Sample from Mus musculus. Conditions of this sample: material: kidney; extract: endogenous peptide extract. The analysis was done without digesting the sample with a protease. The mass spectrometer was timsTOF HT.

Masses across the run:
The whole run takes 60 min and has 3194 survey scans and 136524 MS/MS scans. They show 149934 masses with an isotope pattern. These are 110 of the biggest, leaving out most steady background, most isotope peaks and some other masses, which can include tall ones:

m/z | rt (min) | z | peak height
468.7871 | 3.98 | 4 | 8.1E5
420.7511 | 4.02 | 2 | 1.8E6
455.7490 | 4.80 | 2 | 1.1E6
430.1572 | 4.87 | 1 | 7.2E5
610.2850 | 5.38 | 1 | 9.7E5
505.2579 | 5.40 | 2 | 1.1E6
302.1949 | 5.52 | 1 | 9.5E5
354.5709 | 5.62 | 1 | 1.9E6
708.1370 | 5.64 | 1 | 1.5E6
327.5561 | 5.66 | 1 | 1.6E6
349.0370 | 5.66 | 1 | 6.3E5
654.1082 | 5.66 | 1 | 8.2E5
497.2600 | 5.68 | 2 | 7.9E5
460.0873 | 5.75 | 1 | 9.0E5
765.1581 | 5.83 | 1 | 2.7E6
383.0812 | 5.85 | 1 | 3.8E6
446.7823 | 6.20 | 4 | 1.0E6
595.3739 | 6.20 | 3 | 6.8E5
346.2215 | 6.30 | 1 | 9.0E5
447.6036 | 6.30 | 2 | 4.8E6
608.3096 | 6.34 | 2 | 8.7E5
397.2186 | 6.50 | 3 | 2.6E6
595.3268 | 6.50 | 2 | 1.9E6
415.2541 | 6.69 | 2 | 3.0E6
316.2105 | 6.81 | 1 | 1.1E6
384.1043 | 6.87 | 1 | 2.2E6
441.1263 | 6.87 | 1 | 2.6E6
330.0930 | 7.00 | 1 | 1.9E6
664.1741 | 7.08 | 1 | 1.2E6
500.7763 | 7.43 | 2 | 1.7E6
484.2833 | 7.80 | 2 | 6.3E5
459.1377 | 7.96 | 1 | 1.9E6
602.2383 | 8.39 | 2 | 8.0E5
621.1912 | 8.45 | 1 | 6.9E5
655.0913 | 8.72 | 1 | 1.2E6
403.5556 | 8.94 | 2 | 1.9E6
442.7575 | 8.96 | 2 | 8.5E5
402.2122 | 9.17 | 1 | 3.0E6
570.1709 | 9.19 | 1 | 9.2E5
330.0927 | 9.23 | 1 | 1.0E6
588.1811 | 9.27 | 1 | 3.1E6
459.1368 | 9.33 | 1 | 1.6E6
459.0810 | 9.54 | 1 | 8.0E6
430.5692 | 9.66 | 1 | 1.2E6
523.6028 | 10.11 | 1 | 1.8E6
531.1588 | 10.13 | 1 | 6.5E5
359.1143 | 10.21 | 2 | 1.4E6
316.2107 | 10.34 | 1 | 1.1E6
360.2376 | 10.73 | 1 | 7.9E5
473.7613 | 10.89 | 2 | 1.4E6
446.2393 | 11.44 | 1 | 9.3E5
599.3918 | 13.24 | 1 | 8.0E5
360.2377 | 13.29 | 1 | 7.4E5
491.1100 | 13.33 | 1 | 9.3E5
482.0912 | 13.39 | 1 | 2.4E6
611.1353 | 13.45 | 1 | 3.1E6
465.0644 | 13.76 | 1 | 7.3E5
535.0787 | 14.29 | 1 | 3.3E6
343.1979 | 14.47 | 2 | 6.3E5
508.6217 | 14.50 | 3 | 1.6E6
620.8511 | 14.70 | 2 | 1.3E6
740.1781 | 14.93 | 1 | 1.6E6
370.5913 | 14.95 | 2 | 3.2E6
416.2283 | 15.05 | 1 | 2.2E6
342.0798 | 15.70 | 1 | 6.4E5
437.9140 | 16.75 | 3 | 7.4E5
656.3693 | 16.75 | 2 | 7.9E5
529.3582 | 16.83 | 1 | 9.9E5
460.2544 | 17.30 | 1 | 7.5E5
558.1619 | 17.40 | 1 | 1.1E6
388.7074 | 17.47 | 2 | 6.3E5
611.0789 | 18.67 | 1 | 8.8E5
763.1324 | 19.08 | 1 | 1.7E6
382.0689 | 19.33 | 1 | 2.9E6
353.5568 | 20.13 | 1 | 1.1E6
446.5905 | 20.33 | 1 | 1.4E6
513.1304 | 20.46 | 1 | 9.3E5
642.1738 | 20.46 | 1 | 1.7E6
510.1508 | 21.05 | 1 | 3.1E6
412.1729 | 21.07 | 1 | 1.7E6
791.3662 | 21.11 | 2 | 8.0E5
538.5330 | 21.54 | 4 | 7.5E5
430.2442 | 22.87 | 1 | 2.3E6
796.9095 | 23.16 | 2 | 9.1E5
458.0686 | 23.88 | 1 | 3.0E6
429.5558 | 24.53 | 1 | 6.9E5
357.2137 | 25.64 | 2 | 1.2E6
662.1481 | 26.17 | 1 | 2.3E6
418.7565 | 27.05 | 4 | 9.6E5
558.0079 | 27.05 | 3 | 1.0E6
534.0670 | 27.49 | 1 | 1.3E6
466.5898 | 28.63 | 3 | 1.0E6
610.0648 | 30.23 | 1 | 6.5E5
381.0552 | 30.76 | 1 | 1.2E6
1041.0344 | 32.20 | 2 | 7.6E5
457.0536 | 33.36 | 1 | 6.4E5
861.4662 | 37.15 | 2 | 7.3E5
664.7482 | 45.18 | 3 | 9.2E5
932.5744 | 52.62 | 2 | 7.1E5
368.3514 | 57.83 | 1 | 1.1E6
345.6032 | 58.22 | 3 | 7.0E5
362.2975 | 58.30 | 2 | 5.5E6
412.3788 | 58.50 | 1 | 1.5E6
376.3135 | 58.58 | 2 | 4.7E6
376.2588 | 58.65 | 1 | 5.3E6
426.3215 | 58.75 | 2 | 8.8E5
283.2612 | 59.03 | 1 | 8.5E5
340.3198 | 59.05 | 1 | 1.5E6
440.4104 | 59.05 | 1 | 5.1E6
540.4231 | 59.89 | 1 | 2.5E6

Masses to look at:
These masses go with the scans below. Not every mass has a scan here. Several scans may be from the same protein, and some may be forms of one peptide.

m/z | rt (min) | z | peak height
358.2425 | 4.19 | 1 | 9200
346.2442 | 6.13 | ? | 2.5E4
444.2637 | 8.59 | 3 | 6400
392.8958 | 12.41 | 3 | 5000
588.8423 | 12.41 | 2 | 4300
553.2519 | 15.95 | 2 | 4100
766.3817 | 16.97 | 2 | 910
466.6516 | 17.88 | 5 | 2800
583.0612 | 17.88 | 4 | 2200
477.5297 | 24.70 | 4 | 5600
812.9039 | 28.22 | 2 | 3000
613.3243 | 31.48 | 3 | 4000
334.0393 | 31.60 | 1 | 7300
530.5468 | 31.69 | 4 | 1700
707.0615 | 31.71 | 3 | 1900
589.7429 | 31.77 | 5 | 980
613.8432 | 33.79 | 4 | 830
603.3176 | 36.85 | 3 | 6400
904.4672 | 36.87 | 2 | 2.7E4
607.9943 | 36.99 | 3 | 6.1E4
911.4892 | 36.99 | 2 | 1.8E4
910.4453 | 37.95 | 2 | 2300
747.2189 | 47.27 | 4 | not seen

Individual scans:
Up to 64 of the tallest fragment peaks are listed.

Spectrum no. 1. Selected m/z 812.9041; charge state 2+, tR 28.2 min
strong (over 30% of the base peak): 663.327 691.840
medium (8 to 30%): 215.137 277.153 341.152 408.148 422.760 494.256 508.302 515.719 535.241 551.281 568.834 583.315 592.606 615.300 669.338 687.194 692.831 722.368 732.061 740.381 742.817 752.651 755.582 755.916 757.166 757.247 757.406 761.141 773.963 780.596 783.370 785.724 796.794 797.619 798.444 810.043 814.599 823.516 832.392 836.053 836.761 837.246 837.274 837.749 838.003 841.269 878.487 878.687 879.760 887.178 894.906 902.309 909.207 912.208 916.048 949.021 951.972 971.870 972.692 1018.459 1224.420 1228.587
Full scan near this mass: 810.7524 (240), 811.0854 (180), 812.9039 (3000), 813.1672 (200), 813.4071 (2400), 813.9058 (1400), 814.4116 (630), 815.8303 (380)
Interpretation: LEGPPLDAYSIQGQH
Conf.: almost certain, 99%
Annotation: 215.14 -> a2 | 341.15 -> y3 | 494.26 -> b5 | 663.33 -> y12 2+ | 669.34 -> y6 | 691.84 -> y13 2+ | 722.37 -> b7 | 832.39 -> y7 | 1018.46 -> y9 | 1228.59 -> y11

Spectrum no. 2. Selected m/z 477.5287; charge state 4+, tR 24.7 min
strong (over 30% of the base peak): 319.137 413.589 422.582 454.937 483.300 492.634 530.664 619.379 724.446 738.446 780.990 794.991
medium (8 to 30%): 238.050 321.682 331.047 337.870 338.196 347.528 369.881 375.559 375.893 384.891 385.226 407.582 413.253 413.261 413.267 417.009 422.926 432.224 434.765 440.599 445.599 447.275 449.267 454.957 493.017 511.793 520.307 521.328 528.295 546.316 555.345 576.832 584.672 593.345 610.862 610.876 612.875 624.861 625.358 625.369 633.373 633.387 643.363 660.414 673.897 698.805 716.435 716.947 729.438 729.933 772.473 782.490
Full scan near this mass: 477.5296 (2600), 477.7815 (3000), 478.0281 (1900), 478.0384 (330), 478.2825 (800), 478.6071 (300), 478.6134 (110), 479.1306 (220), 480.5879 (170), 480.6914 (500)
Interpretation: [+42.0106]-AEARKRRELLPLIYH
Conf.: almost certain, 98%
Annotation: 319.14 -> y2 | 321.68 -> y5 2+ | 384.89 -> b9 3+ | 385.23 -> y9 3+ | 417.01 -> y13 4+ | 422.58 -> b10 3+ | 432.22 -> y3 | 434.77 -> y7 2+ | 449.27 -> y14 4+ | 454.94 -> b11 3+ | 492.63 -> b12 3+ | 576.83 -> b9 2+ | 584.67 -> b14 3+ | 624.86 -> b10-NH3 2+ | 625.36 -> b10-NH3 2+ isotope | 633.37 -> b10 2+ | 729.44 -> b12-H2O 2+ | 729.93 -> b12-NH3 2+ | 738.45 -> b12 2+ | 794.99 -> b13 2+

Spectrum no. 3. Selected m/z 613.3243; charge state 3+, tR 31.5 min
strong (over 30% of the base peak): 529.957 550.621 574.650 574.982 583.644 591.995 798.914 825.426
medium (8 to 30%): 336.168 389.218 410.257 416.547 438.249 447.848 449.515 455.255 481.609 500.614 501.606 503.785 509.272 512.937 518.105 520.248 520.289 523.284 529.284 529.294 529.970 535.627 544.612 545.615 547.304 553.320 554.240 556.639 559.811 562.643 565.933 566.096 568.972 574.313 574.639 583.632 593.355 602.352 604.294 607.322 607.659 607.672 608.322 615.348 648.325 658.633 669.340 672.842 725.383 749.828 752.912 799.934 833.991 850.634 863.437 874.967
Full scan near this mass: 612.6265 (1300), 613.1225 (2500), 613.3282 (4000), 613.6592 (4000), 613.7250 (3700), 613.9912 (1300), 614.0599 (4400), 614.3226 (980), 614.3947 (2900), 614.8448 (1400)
Interpretation: [+42.0106]-AKFIRNFAEKAPSM[+15.9949]VA
Conf.: highly likely, 90%
Annotation: 389.22 -> b3 | 520.25 -> y5 | 592.00 -> parent-CH4SO 3+ | 607.32 -> parent-H2O 3+ | 607.66 -> parent-NH3 3+ | 615.35 -> b10-H2O 2+ | 725.38 -> y13 2+ | 798.91 -> y14 2+ | 825.43 -> b14 2+ | 874.97 -> b15 2+

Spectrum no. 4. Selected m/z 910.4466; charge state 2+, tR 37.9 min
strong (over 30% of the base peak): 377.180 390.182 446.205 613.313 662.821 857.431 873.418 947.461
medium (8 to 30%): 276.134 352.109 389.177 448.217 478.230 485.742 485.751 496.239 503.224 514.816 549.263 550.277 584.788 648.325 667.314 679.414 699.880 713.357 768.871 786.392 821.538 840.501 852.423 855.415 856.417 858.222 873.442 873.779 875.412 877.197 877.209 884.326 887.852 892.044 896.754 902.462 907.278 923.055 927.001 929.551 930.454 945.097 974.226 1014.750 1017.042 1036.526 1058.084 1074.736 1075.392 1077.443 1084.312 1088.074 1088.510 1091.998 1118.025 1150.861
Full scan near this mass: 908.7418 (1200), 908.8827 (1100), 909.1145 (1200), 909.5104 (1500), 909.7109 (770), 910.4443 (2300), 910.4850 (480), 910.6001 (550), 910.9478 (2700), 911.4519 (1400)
Interpretation: [+42.0106]-AQFGGQKNPPWATQFT
Conf.: highly likely, 90%
Annotation: 377.18 -> y3-H2O | 389.18 -> b3 | 446.21 -> b4 | 448.22 -> internal-ATQF | 478.23 -> y4-H2O | 485.74 -> b9 2+ | 496.24 -> y4 | 503.22 -> b5 | 549.26 -> y5-H2O | 662.82 -> b12 2+ | 713.36 -> b13 2+ | 768.87 -> b14-NH3 2+ | 855.42 -> b8-H2O | 873.42 -> b8 | 930.45 -> y8-NH3 | 947.46 -> y8

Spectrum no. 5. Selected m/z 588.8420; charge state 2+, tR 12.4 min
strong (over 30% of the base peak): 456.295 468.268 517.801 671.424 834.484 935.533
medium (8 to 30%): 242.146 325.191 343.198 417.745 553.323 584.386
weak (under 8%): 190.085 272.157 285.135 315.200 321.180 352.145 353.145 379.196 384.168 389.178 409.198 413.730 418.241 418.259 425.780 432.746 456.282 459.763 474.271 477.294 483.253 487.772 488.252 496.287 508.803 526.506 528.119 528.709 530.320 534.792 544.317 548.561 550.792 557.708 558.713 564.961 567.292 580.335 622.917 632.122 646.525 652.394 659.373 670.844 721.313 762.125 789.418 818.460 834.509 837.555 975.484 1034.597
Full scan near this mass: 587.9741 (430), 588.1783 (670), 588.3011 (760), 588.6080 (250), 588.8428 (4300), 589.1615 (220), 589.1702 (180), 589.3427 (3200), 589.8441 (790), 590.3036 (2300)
Interpretation: AAVTYSKPRLA
Conf.: almost certain, 99%
Annotation: 242.15 -> b3 | 315.20 -> a4 | 325.19 -> b4-H2O | 343.20 -> b4 | 379.20 -> internal-YSK | 417.75 -> y7 2+ | 456.30 -> y4 | 459.76 -> y8-NH3 2+ | 468.27 -> y8 2+ | 487.77 -> b9 2+ | 488.25 -> b5-H2O | 508.80 -> y9-H2O 2+ | 517.80 -> y9 2+ | 544.32 -> b10 2+ | 553.32 -> y10 2+ | 580.34 -> parent-NH3 2+ | 584.39 -> y5 | 671.42 -> y6 | 834.48 -> y7 | 935.53 -> y8 | 1034.60 -> y9

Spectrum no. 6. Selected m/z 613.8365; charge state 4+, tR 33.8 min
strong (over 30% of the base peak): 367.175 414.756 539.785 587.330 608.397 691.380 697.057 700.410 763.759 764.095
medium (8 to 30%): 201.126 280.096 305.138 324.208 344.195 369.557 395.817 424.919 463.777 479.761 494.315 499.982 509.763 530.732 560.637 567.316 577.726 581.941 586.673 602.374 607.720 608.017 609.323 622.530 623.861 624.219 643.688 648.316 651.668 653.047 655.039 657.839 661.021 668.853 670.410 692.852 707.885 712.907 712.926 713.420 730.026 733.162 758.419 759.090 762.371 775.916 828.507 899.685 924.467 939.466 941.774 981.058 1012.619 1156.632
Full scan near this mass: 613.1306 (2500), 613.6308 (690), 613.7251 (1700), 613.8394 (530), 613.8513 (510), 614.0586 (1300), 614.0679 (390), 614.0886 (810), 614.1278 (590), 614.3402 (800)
Interpretation: YSIQGQHTISPLDLAKLNQVAR
Conf.: highly likely, 90%
Annotation: 367.18 -> internal-QHT | 414.76 -> y7 2+ | 587.33 -> y5 | 697.06 -> y19 3+ | 700.41 -> y6 | 712.91 -> y13 2+ | 763.76 -> y21 3+ | 764.10 -> y21 3+ isotope | 828.51 -> y7 | 981.06 -> y18 2+ | 1012.62 -> y9

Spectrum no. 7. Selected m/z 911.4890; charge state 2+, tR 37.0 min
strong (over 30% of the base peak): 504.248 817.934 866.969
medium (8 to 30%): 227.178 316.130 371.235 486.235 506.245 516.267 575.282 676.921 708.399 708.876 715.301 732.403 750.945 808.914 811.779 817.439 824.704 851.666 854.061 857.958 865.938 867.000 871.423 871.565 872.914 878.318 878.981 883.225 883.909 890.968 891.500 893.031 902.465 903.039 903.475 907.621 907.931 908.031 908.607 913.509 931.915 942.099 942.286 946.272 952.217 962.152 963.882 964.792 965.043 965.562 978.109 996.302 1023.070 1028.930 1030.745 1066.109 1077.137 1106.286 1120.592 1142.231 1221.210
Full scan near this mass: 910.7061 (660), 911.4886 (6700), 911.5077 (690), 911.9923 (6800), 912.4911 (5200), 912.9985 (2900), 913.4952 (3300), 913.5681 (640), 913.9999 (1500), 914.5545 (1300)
Relative to scan 3, this peptide measures about 15.99 Da lighter. Shifted by that mass, divided by the ion's charge: scan 3's b14 2+ to 817.44, b15 2+ to 866.97, y5 to 504.25.
Interpretation: [+42.0106]-AKFIRNFAEKAPSMVA
Conf.: highly likely, 90%
Annotation: 486.24 -> y5-H2O | 504.25 -> y5 | 575.28 -> y6 | 708.40 -> b12 2+ | 708.88 -> y13-NH3 2+ | 808.91 -> b14-NH3 2+ | 817.44 -> b14 2+ | 817.93 -> b14 2+ isotope | 857.96 -> b15-H2O 2+ | 866.97 -> b15 2+ | 902.47 -> parent-H2O 2+ | 903.48 -> y9

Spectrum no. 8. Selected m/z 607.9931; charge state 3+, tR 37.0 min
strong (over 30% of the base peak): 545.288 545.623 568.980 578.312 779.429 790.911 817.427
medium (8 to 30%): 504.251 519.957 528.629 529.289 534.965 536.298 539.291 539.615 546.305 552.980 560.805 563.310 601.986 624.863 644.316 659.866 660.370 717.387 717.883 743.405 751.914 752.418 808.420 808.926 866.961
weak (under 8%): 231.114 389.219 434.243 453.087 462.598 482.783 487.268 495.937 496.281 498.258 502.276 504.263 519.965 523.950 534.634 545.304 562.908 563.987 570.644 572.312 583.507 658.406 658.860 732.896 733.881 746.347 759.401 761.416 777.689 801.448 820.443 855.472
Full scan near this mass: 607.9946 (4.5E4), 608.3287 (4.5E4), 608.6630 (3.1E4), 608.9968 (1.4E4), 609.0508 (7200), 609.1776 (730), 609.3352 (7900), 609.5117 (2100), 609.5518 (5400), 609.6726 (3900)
The same neutral mass as scan 7, in a different charge state and at about the same time. Recurring here: scan 7's b14 2+, b15 2+ and y5.
Interpretation: [+42.0106]-AKFIRNFAEKAPSMVA
Conf.: highly likely, 90%
Annotation: 389.22 -> b3 | 487.27 -> b8-NH3 2+ | 504.25 -> y5 | 601.99 -> parent-H2O 3+ | 658.41 -> b5 | 659.87 -> b11 2+ | 660.37 -> b11 2+ isotope | 717.39 -> y13 2+ | 717.88 -> y13 2+ isotope | 743.41 -> b13-NH3 2+ | 751.91 -> b13 2+ | 752.42 -> b13 2+ isotope | 790.91 -> y14 2+ | 808.42 -> b14-H2O 2+ | 808.93 -> b14-NH3 2+ | 817.43 -> b14 2+ | 866.96 -> b15 2+

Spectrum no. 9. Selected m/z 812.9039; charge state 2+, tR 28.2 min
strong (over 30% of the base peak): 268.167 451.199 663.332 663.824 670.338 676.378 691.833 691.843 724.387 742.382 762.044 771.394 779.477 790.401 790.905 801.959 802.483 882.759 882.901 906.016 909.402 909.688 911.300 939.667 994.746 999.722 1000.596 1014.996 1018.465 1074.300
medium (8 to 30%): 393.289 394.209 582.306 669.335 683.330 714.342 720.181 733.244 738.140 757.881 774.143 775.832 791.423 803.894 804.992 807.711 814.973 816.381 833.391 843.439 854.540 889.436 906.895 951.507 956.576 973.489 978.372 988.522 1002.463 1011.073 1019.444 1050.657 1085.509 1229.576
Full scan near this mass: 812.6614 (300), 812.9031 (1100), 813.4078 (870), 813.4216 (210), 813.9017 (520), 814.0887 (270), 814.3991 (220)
Same precursor as scan 1 and at about the same time. Shared peaks include that scan's y6, y9, y12 2+ and y13 2+.
Interpretation: LEGPPLDAYSIQGQH
Conf.: highly likely, 90%
Annotation: 582.31 -> y5 | 663.33 -> y12 2+ | 669.34 -> y6 | 683.33 -> y13-NH3 2+ | 691.84 -> y13 2+ | 803.89 -> parent-H2O 2+ | 1018.47 -> y9

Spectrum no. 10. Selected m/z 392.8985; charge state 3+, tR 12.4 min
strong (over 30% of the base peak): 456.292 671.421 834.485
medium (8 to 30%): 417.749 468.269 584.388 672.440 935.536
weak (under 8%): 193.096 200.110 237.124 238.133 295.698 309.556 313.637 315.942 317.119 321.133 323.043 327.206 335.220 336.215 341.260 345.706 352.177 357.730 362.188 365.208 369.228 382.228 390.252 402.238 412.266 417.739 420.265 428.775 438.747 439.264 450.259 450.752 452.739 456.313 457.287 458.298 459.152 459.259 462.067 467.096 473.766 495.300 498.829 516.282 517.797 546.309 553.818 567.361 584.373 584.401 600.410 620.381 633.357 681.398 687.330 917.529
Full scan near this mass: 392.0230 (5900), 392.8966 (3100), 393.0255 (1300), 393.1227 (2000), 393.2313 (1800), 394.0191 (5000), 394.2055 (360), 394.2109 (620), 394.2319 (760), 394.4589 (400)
Same neutral mass as scan 5, in a different charge state and at about the same time. Shared peaks include scan 5's y4, y5, y6, y7, y7 2+, y8, y8 2+ and y9 2+.
Interpretation: AAVTYSKPRLA
Conf.: almost certain, 99%
Annotation: 327.21 -> y6-H2O 2+ | 336.22 -> y6 2+ | 417.75 -> y7 2+ | 439.26 -> y4-NH3 | 456.29 -> y4 | 459.26 -> y8-H2O 2+ | 468.27 -> y8 2+ | 517.80 -> y9 2+ | 567.36 -> y5-NH3 | 584.39 -> y5 | 671.42 -> y6 | 834.49 -> y7 | 917.53 -> y8-H2O | 935.54 -> y8

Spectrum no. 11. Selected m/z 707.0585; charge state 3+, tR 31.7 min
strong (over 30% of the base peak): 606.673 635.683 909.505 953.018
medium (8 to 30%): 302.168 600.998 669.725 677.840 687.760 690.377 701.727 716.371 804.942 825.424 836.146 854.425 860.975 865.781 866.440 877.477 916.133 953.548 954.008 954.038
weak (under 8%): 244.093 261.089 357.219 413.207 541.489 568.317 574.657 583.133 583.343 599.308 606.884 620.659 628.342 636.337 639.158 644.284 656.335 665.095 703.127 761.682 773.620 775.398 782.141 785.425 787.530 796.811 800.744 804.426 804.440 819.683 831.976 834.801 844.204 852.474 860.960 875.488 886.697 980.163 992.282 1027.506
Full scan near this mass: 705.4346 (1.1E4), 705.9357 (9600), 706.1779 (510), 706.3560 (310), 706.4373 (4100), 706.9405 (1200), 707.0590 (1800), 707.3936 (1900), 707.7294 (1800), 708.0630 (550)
Interpretation: TISPLDLAKLNQVARQQSH
Conf.: highly likely, 90%
Annotation: 302.17 -> b3 | 606.67 -> y16 3+ | 635.68 -> y17 3+ | 690.38 -> y12 2+ | 804.44 -> y14 2+ | 825.42 -> y7 | 852.47 -> y15-NH3 2+ | 860.98 -> y15 2+ | 909.51 -> y16 2+ | 953.02 -> y17 2+

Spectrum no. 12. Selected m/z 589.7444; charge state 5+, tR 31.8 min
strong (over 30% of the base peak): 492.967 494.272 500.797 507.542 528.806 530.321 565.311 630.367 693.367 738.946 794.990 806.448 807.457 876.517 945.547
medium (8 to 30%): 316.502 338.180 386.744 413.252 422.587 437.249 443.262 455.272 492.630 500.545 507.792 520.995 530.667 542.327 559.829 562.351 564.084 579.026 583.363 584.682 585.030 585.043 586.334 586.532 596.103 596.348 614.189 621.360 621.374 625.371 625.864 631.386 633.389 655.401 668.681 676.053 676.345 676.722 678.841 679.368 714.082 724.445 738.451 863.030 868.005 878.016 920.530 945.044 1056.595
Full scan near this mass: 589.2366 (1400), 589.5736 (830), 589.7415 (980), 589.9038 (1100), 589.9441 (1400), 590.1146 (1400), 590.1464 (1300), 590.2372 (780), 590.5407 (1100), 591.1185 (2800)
Relative to scan 2, this peptide measures about 1037.60 Da heavier. Recurring here: that scan's b10 3+, b12 2+, b12 3+, b13 2+ and b14 3+.
Interpretation: [+42.0106]-AEARKRRELLPLIYHHLLQAGYVR
Conf.: highly likely, 90%
Annotation: 422.59 -> b10 3+ | 437.25 -> y3 | 492.63 -> b12 3+ | 494.27 -> y4 | 528.81 -> y9 2+ | 530.32 -> b13 3+ | 565.31 -> y5 | 584.68 -> b14 3+ | 586.33 -> parent-NH3 5+ | 586.53 -> parent-NH3 5+ isotope | 630.37 -> b15 3+ | 676.05 -> b16 3+ | 676.35 -> y6-NH3 | 693.37 -> y6 | 738.45 -> b12 2+ | 794.99 -> b13 2+ | 806.45 -> y7 | 868.01 -> b14-NH3 2+ | 876.52 -> b14 2+ | 945.04 -> b15 2+ | 945.55 -> b15 2+ isotope | 1056.60 -> y9

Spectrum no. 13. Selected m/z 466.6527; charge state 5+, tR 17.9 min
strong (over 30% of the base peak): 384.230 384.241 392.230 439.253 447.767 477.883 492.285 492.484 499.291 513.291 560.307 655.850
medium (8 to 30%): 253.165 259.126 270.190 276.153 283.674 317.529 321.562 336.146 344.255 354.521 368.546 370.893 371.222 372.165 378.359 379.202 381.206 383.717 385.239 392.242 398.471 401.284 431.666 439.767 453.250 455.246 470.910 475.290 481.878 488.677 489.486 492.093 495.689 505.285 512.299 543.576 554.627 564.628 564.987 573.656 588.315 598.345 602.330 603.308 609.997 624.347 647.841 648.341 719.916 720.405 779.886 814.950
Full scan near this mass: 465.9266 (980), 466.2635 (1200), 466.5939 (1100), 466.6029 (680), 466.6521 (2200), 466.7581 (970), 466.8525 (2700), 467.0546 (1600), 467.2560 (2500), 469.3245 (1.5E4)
Interpretation: RLNPERKMIGDKMHFSLKE
Conf.: highly likely, 90%
Annotation: 253.17 -> b2-NH3 | 259.13 -> y2-NH3 | 270.19 -> b2 | 276.15 -> y2 | 371.22 -> y3-H2O | 372.17 -> internal-HFS | 383.72 -> b6 2+ | 384.23 -> b3 | 439.25 -> b7-NH3 2+ | 447.77 -> b7 2+ | 513.29 -> b8 2+ | 598.35 -> b10 2+ | 655.85 -> b11 2+

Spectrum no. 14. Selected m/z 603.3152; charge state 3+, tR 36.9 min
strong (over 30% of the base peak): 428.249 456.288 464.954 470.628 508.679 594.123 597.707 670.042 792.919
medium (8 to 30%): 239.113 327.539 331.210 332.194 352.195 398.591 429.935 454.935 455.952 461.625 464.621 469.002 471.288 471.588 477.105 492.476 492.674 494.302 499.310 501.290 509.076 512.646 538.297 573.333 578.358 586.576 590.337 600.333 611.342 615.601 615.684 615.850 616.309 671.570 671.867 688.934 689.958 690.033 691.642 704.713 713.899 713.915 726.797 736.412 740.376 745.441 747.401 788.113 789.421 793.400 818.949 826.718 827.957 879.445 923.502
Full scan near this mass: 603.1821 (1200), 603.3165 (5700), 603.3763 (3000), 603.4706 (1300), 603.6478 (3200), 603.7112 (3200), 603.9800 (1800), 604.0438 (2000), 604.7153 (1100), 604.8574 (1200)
Interpretation: SSQLAFLLYNDQPPKS
Conf.: about even, 60%
Runners-up: SGSKGDLKSSKASLGSLEG - less likely, 5%; something unlisted - less likely, 35%
Annotation for the leading candidate: 428.25 -> y4 | 538.30 -> y5-H2O | 616.31 -> b6-H2O | 747.40 -> b7

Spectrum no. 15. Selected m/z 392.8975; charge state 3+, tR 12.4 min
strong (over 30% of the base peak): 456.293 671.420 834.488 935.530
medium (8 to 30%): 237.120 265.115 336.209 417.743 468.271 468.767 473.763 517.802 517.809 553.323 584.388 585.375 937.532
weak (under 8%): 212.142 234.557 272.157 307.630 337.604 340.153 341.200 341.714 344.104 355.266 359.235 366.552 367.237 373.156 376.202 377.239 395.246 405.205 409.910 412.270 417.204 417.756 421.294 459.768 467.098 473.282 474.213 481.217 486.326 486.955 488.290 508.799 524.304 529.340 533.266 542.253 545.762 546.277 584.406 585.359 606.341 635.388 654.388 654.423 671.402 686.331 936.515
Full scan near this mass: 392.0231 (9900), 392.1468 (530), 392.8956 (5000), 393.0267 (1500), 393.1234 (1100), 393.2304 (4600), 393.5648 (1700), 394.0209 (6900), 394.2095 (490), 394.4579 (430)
The same neutral mass as scan 5, in a different charge state and at about the same time. Recurring here: that scan's y5, y6, y7, y7 2+, y8, y8 2+, y9 2+ and y10 2+.
Interpretation: AAVTYSKPRLA
Conf.: almost certain, 99%
Annotation: 336.21 -> y6 2+ | 359.24 -> y3 | 417.74 -> y7 2+ | 456.29 -> y4 | 468.27 -> y8 2+ | 508.80 -> y9-H2O 2+ | 517.80 -> y9 2+ | 553.32 -> y10 2+ | 584.39 -> y5 | 654.39 -> y6-NH3 | 671.42 -> y6 | 834.49 -> y7 | 935.53 -> y8

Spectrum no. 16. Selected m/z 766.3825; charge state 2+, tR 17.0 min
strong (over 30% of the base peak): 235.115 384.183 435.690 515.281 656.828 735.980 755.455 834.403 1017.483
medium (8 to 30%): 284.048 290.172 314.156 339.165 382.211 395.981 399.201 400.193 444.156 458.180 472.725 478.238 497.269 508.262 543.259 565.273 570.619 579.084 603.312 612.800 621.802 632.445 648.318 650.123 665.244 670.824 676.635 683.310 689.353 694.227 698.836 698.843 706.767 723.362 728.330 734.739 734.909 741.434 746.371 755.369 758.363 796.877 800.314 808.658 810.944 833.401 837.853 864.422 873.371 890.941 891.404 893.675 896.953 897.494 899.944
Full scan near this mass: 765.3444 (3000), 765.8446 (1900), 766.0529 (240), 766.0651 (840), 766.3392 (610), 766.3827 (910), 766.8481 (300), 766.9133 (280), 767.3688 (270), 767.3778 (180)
Interpretation: DLQSKSSSPSPGAASL
Conf.: highly likely, 90%
Annotation: 290.17 -> y3 | 339.17 -> b3-H2O | 497.27 -> y6-H2O | 515.28 -> y6 | 612.80 -> b13-H2O 2+ | 621.80 -> b13 2+ | 648.32 -> b14-H2O 2+ | 746.37 -> b7 | 833.40 -> b8 | 1017.48 -> b10

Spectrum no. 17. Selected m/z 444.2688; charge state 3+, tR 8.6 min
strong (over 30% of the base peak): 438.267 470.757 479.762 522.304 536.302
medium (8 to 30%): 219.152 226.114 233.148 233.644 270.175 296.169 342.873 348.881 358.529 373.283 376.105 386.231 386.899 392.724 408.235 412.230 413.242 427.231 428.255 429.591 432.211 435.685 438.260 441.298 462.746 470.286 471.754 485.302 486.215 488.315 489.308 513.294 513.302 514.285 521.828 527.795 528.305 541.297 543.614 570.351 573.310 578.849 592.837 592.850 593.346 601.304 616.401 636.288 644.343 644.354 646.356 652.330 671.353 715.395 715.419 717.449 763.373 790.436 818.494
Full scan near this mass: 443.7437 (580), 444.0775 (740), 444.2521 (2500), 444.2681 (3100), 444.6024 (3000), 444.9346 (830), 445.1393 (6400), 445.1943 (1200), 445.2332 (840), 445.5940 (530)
Interpretation: RKPMTTKDLLK
Conf.: almost certain, 99%
Annotation: 373.28 -> y3 | 413.24 -> b7-H2O 2+ | 438.27 -> parent-H2O 3+ | 470.76 -> b8-H2O 2+ | 479.76 -> b8 2+ | 485.30 -> a4 | 488.32 -> y4 | 513.29 -> b4 | 527.80 -> b9-NH3 2+ | 536.30 -> b9 2+ | 578.85 -> y10-H2O 2+ | 592.85 -> b10 2+ | 593.35 -> b10 2+ isotope | 616.40 -> y5 | 715.40 -> b6 | 717.45 -> y6 | 818.49 -> y7

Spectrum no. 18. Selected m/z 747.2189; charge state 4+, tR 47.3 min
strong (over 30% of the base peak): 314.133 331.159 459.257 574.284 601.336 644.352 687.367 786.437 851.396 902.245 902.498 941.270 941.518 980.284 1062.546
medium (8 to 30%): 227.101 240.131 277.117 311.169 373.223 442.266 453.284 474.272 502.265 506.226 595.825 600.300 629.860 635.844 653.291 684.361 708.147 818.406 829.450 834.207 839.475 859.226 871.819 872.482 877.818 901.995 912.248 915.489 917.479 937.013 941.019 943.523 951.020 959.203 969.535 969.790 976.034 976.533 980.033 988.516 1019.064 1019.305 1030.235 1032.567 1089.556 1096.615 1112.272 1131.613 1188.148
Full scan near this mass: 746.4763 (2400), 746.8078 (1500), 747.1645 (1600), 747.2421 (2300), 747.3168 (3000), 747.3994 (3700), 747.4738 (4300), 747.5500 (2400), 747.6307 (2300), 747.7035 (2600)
Interpretation: unassigned

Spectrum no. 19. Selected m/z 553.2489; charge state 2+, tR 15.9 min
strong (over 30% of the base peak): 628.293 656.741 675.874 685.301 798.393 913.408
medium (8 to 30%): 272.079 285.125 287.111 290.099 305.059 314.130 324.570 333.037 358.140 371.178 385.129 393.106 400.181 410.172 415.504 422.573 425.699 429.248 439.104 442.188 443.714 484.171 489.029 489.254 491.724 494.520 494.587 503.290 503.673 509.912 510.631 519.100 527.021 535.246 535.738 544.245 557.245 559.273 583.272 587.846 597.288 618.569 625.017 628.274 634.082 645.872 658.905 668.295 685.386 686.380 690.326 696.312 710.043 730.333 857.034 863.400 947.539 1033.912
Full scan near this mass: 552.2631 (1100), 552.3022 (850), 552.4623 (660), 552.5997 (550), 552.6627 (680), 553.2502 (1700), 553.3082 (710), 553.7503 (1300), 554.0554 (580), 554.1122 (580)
Interpretation: HGGTGFAGIDSS
Conf.: almost certain, 99%
Annotation: 290.10 -> y3-H2O | 410.17 -> b5 | 491.72 -> b11-H2O 2+ | 544.25 -> parent-H2O 2+ | 557.25 -> b6 | 628.29 -> b7 | 685.30 -> b8 | 696.31 -> y7 | 798.39 -> b9 | 913.41 -> b10

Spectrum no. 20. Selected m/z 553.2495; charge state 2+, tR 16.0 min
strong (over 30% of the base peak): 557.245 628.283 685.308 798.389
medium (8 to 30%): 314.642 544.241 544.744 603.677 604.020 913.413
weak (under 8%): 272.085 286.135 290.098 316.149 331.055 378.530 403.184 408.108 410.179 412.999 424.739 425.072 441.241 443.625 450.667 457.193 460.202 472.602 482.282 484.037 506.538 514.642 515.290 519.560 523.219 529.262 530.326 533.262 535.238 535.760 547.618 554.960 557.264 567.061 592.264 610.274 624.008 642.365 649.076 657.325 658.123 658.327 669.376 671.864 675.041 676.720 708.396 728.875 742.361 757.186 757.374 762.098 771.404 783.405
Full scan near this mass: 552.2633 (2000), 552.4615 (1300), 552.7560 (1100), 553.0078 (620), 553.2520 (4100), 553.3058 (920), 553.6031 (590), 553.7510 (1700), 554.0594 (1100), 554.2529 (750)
Same precursor as scan 19 and at about the same time. Recurring here: scan 19's b5, b6, b7, b8, b9 and b10.
Interpretation: HGGTGFAGIDSS
Conf.: almost certain, 99%
Annotation: 290.10 -> y3-H2O | 314.64 -> b7 2+ | 316.15 -> internal-IDS | 403.18 -> y4-H2O | 410.18 -> b5 | 460.20 -> y5-H2O | 544.24 -> parent-H2O 2+ | 544.74 -> parent-NH3 2+ | 557.25 -> b6 | 610.27 -> b7-H2O | 628.28 -> b7 | 685.31 -> b8 | 798.39 -> b9 | 913.41 -> b10

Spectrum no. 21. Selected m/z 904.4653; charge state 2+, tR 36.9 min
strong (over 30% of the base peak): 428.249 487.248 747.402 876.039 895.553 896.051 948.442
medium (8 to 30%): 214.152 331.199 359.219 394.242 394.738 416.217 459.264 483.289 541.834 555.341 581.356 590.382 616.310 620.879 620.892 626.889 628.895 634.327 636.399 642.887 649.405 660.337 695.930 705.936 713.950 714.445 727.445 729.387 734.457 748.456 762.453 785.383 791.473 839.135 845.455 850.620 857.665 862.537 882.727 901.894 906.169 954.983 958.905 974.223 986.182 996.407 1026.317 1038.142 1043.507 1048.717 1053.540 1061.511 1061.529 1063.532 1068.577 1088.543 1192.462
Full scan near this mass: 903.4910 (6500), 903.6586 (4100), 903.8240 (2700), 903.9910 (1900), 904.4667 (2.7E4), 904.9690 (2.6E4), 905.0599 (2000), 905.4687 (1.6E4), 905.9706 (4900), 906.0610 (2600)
Interpretation: SSQLAFLLYNDQPPKS
Conf.: almost certain, 99%
Annotation: 331.20 -> y3 | 416.22 -> b4 | 428.25 -> y4 | 487.25 -> b5 | 616.31 -> b6-H2O | 634.33 -> b6 | 729.39 -> b7-H2O | 747.40 -> b7 | 785.38 -> y7 | 948.44 -> y8 | 1043.51 -> y9-H2O | 1061.53 -> y9

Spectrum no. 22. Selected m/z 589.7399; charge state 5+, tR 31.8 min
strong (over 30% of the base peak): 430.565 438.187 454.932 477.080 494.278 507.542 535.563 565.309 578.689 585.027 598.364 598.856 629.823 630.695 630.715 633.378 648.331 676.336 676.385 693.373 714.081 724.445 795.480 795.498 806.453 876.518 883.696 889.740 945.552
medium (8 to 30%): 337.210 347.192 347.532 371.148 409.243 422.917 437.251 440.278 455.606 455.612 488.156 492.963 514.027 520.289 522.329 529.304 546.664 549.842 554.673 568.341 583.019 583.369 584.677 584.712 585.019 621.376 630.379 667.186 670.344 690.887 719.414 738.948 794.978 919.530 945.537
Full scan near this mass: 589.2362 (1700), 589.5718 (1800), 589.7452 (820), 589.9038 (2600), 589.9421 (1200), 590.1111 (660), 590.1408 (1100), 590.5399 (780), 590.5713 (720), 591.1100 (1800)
The same precursor as scan 12 and at about the same time. The peaks in common include scan 12's b14 2+, b14 3+, b15 3+, y3, y4, y5, y6 and y7.
Interpretation: [+42.0106]-AEARKRRELLPLIYHHLLQAGYVR
Conf.: almost certain, 99%
Annotation: 347.19 -> y6 2+ | 437.25 -> y3 | 438.19 -> internal-YHH | 454.93 -> b11 3+ | 494.28 -> y4 | 520.29 -> b8 2+ | 565.31 -> y5 | 584.68 -> b14 3+ | 630.38 -> b15 3+ | 630.72 -> b15 3+ isotope | 633.38 -> b10 2+ | 670.34 -> y11-NH3 2+ | 676.34 -> y6-NH3 | 693.37 -> y6 | 794.98 -> b13 2+ | 795.48 -> b13 2+ isotope | 806.45 -> y7 | 876.52 -> b14 2+ | 919.53 -> y8

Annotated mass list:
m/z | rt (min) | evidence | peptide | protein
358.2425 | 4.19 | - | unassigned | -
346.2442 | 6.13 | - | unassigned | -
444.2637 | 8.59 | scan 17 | RKPMTTKDLLK | Gtf2f1
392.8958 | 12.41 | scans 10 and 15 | AAVTYSKPRLA | Atp5mg
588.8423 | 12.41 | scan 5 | AAVTYSKPRLA | Atp5mg
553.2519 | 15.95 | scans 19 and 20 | HGGTGFAGIDSS | Pcbp1
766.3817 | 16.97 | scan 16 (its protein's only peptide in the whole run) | DLQSKSSSPSPGAASL | Gga1 (rests on one peptide)
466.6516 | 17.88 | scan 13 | RLNPERKMIGDKMHFSLKE | Gtf2f1
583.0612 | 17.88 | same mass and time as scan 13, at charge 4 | RLNPERKMIGDKMHFSLKE | Gtf2f1
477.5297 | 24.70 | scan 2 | [+42.0106]-AEARKRRELLPLIYH | Tcof1
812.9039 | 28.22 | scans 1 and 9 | LEGPPLDAYSIQGQH | Pcbp1
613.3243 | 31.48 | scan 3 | [+42.0106]-AKFIRNFAEKAPSM[+15.9949]VA | Atp5mg
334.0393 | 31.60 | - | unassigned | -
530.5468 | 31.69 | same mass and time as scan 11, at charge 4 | TISPLDLAKLNQVARQQSH | Pcbp1
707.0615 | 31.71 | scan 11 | TISPLDLAKLNQVARQQSH | Pcbp1
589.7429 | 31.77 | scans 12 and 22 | [+42.0106]-AEARKRRELLPLIYHHLLQAGYVR | Tcof1
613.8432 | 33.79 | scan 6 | YSIQGQHTISPLDLAKLNQVAR | Pcbp1
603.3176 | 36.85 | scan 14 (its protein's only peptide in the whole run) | SSQLAFLLYNDQPPKS (uncertain) | Dnase2, if the peptide is right (rests on one peptide)
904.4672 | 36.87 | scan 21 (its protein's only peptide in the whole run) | SSQLAFLLYNDQPPKS | Dnase2 (rests on one peptide)
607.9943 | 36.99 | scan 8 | [+42.0106]-AKFIRNFAEKAPSMVA | Atp5mg
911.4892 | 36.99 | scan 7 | [+42.0106]-AKFIRNFAEKAPSMVA | Atp5mg
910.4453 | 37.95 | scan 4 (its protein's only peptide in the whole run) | [+42.0106]-AQFGGQKNPPWATQFT | Ccar1 (rests on one peptide)
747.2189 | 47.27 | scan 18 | unassigned | -

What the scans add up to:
- Scans 1, 6, 9, 11, 19 and 20: 4 peptides of Poly(rC)-binding protein 1 (Pcbp1, P60335). These scans cover residues 214-247 and 252-263 of its 356 residues.
- Scans 2, 12 and 22: 2 peptides of Treacle protein (Tcof1, O08784). These scans cover residues 2-25 of its 1320 residues.
- Scans 3, 5, 7, 8, 10 and 15: 2 peptides of ATP synthase F(0) complex subunit g, mitochondrial (Atp5mg, Q9CPQ8). These scans cover residues 2-28 of its 103 residues.
- Scans 13 and 17: 2 peptides of General transcription factor IIF subunit 1 (Gtf2f1, Q3THK3). These scans cover residues 456-466 and 490-508 of its 508 residues.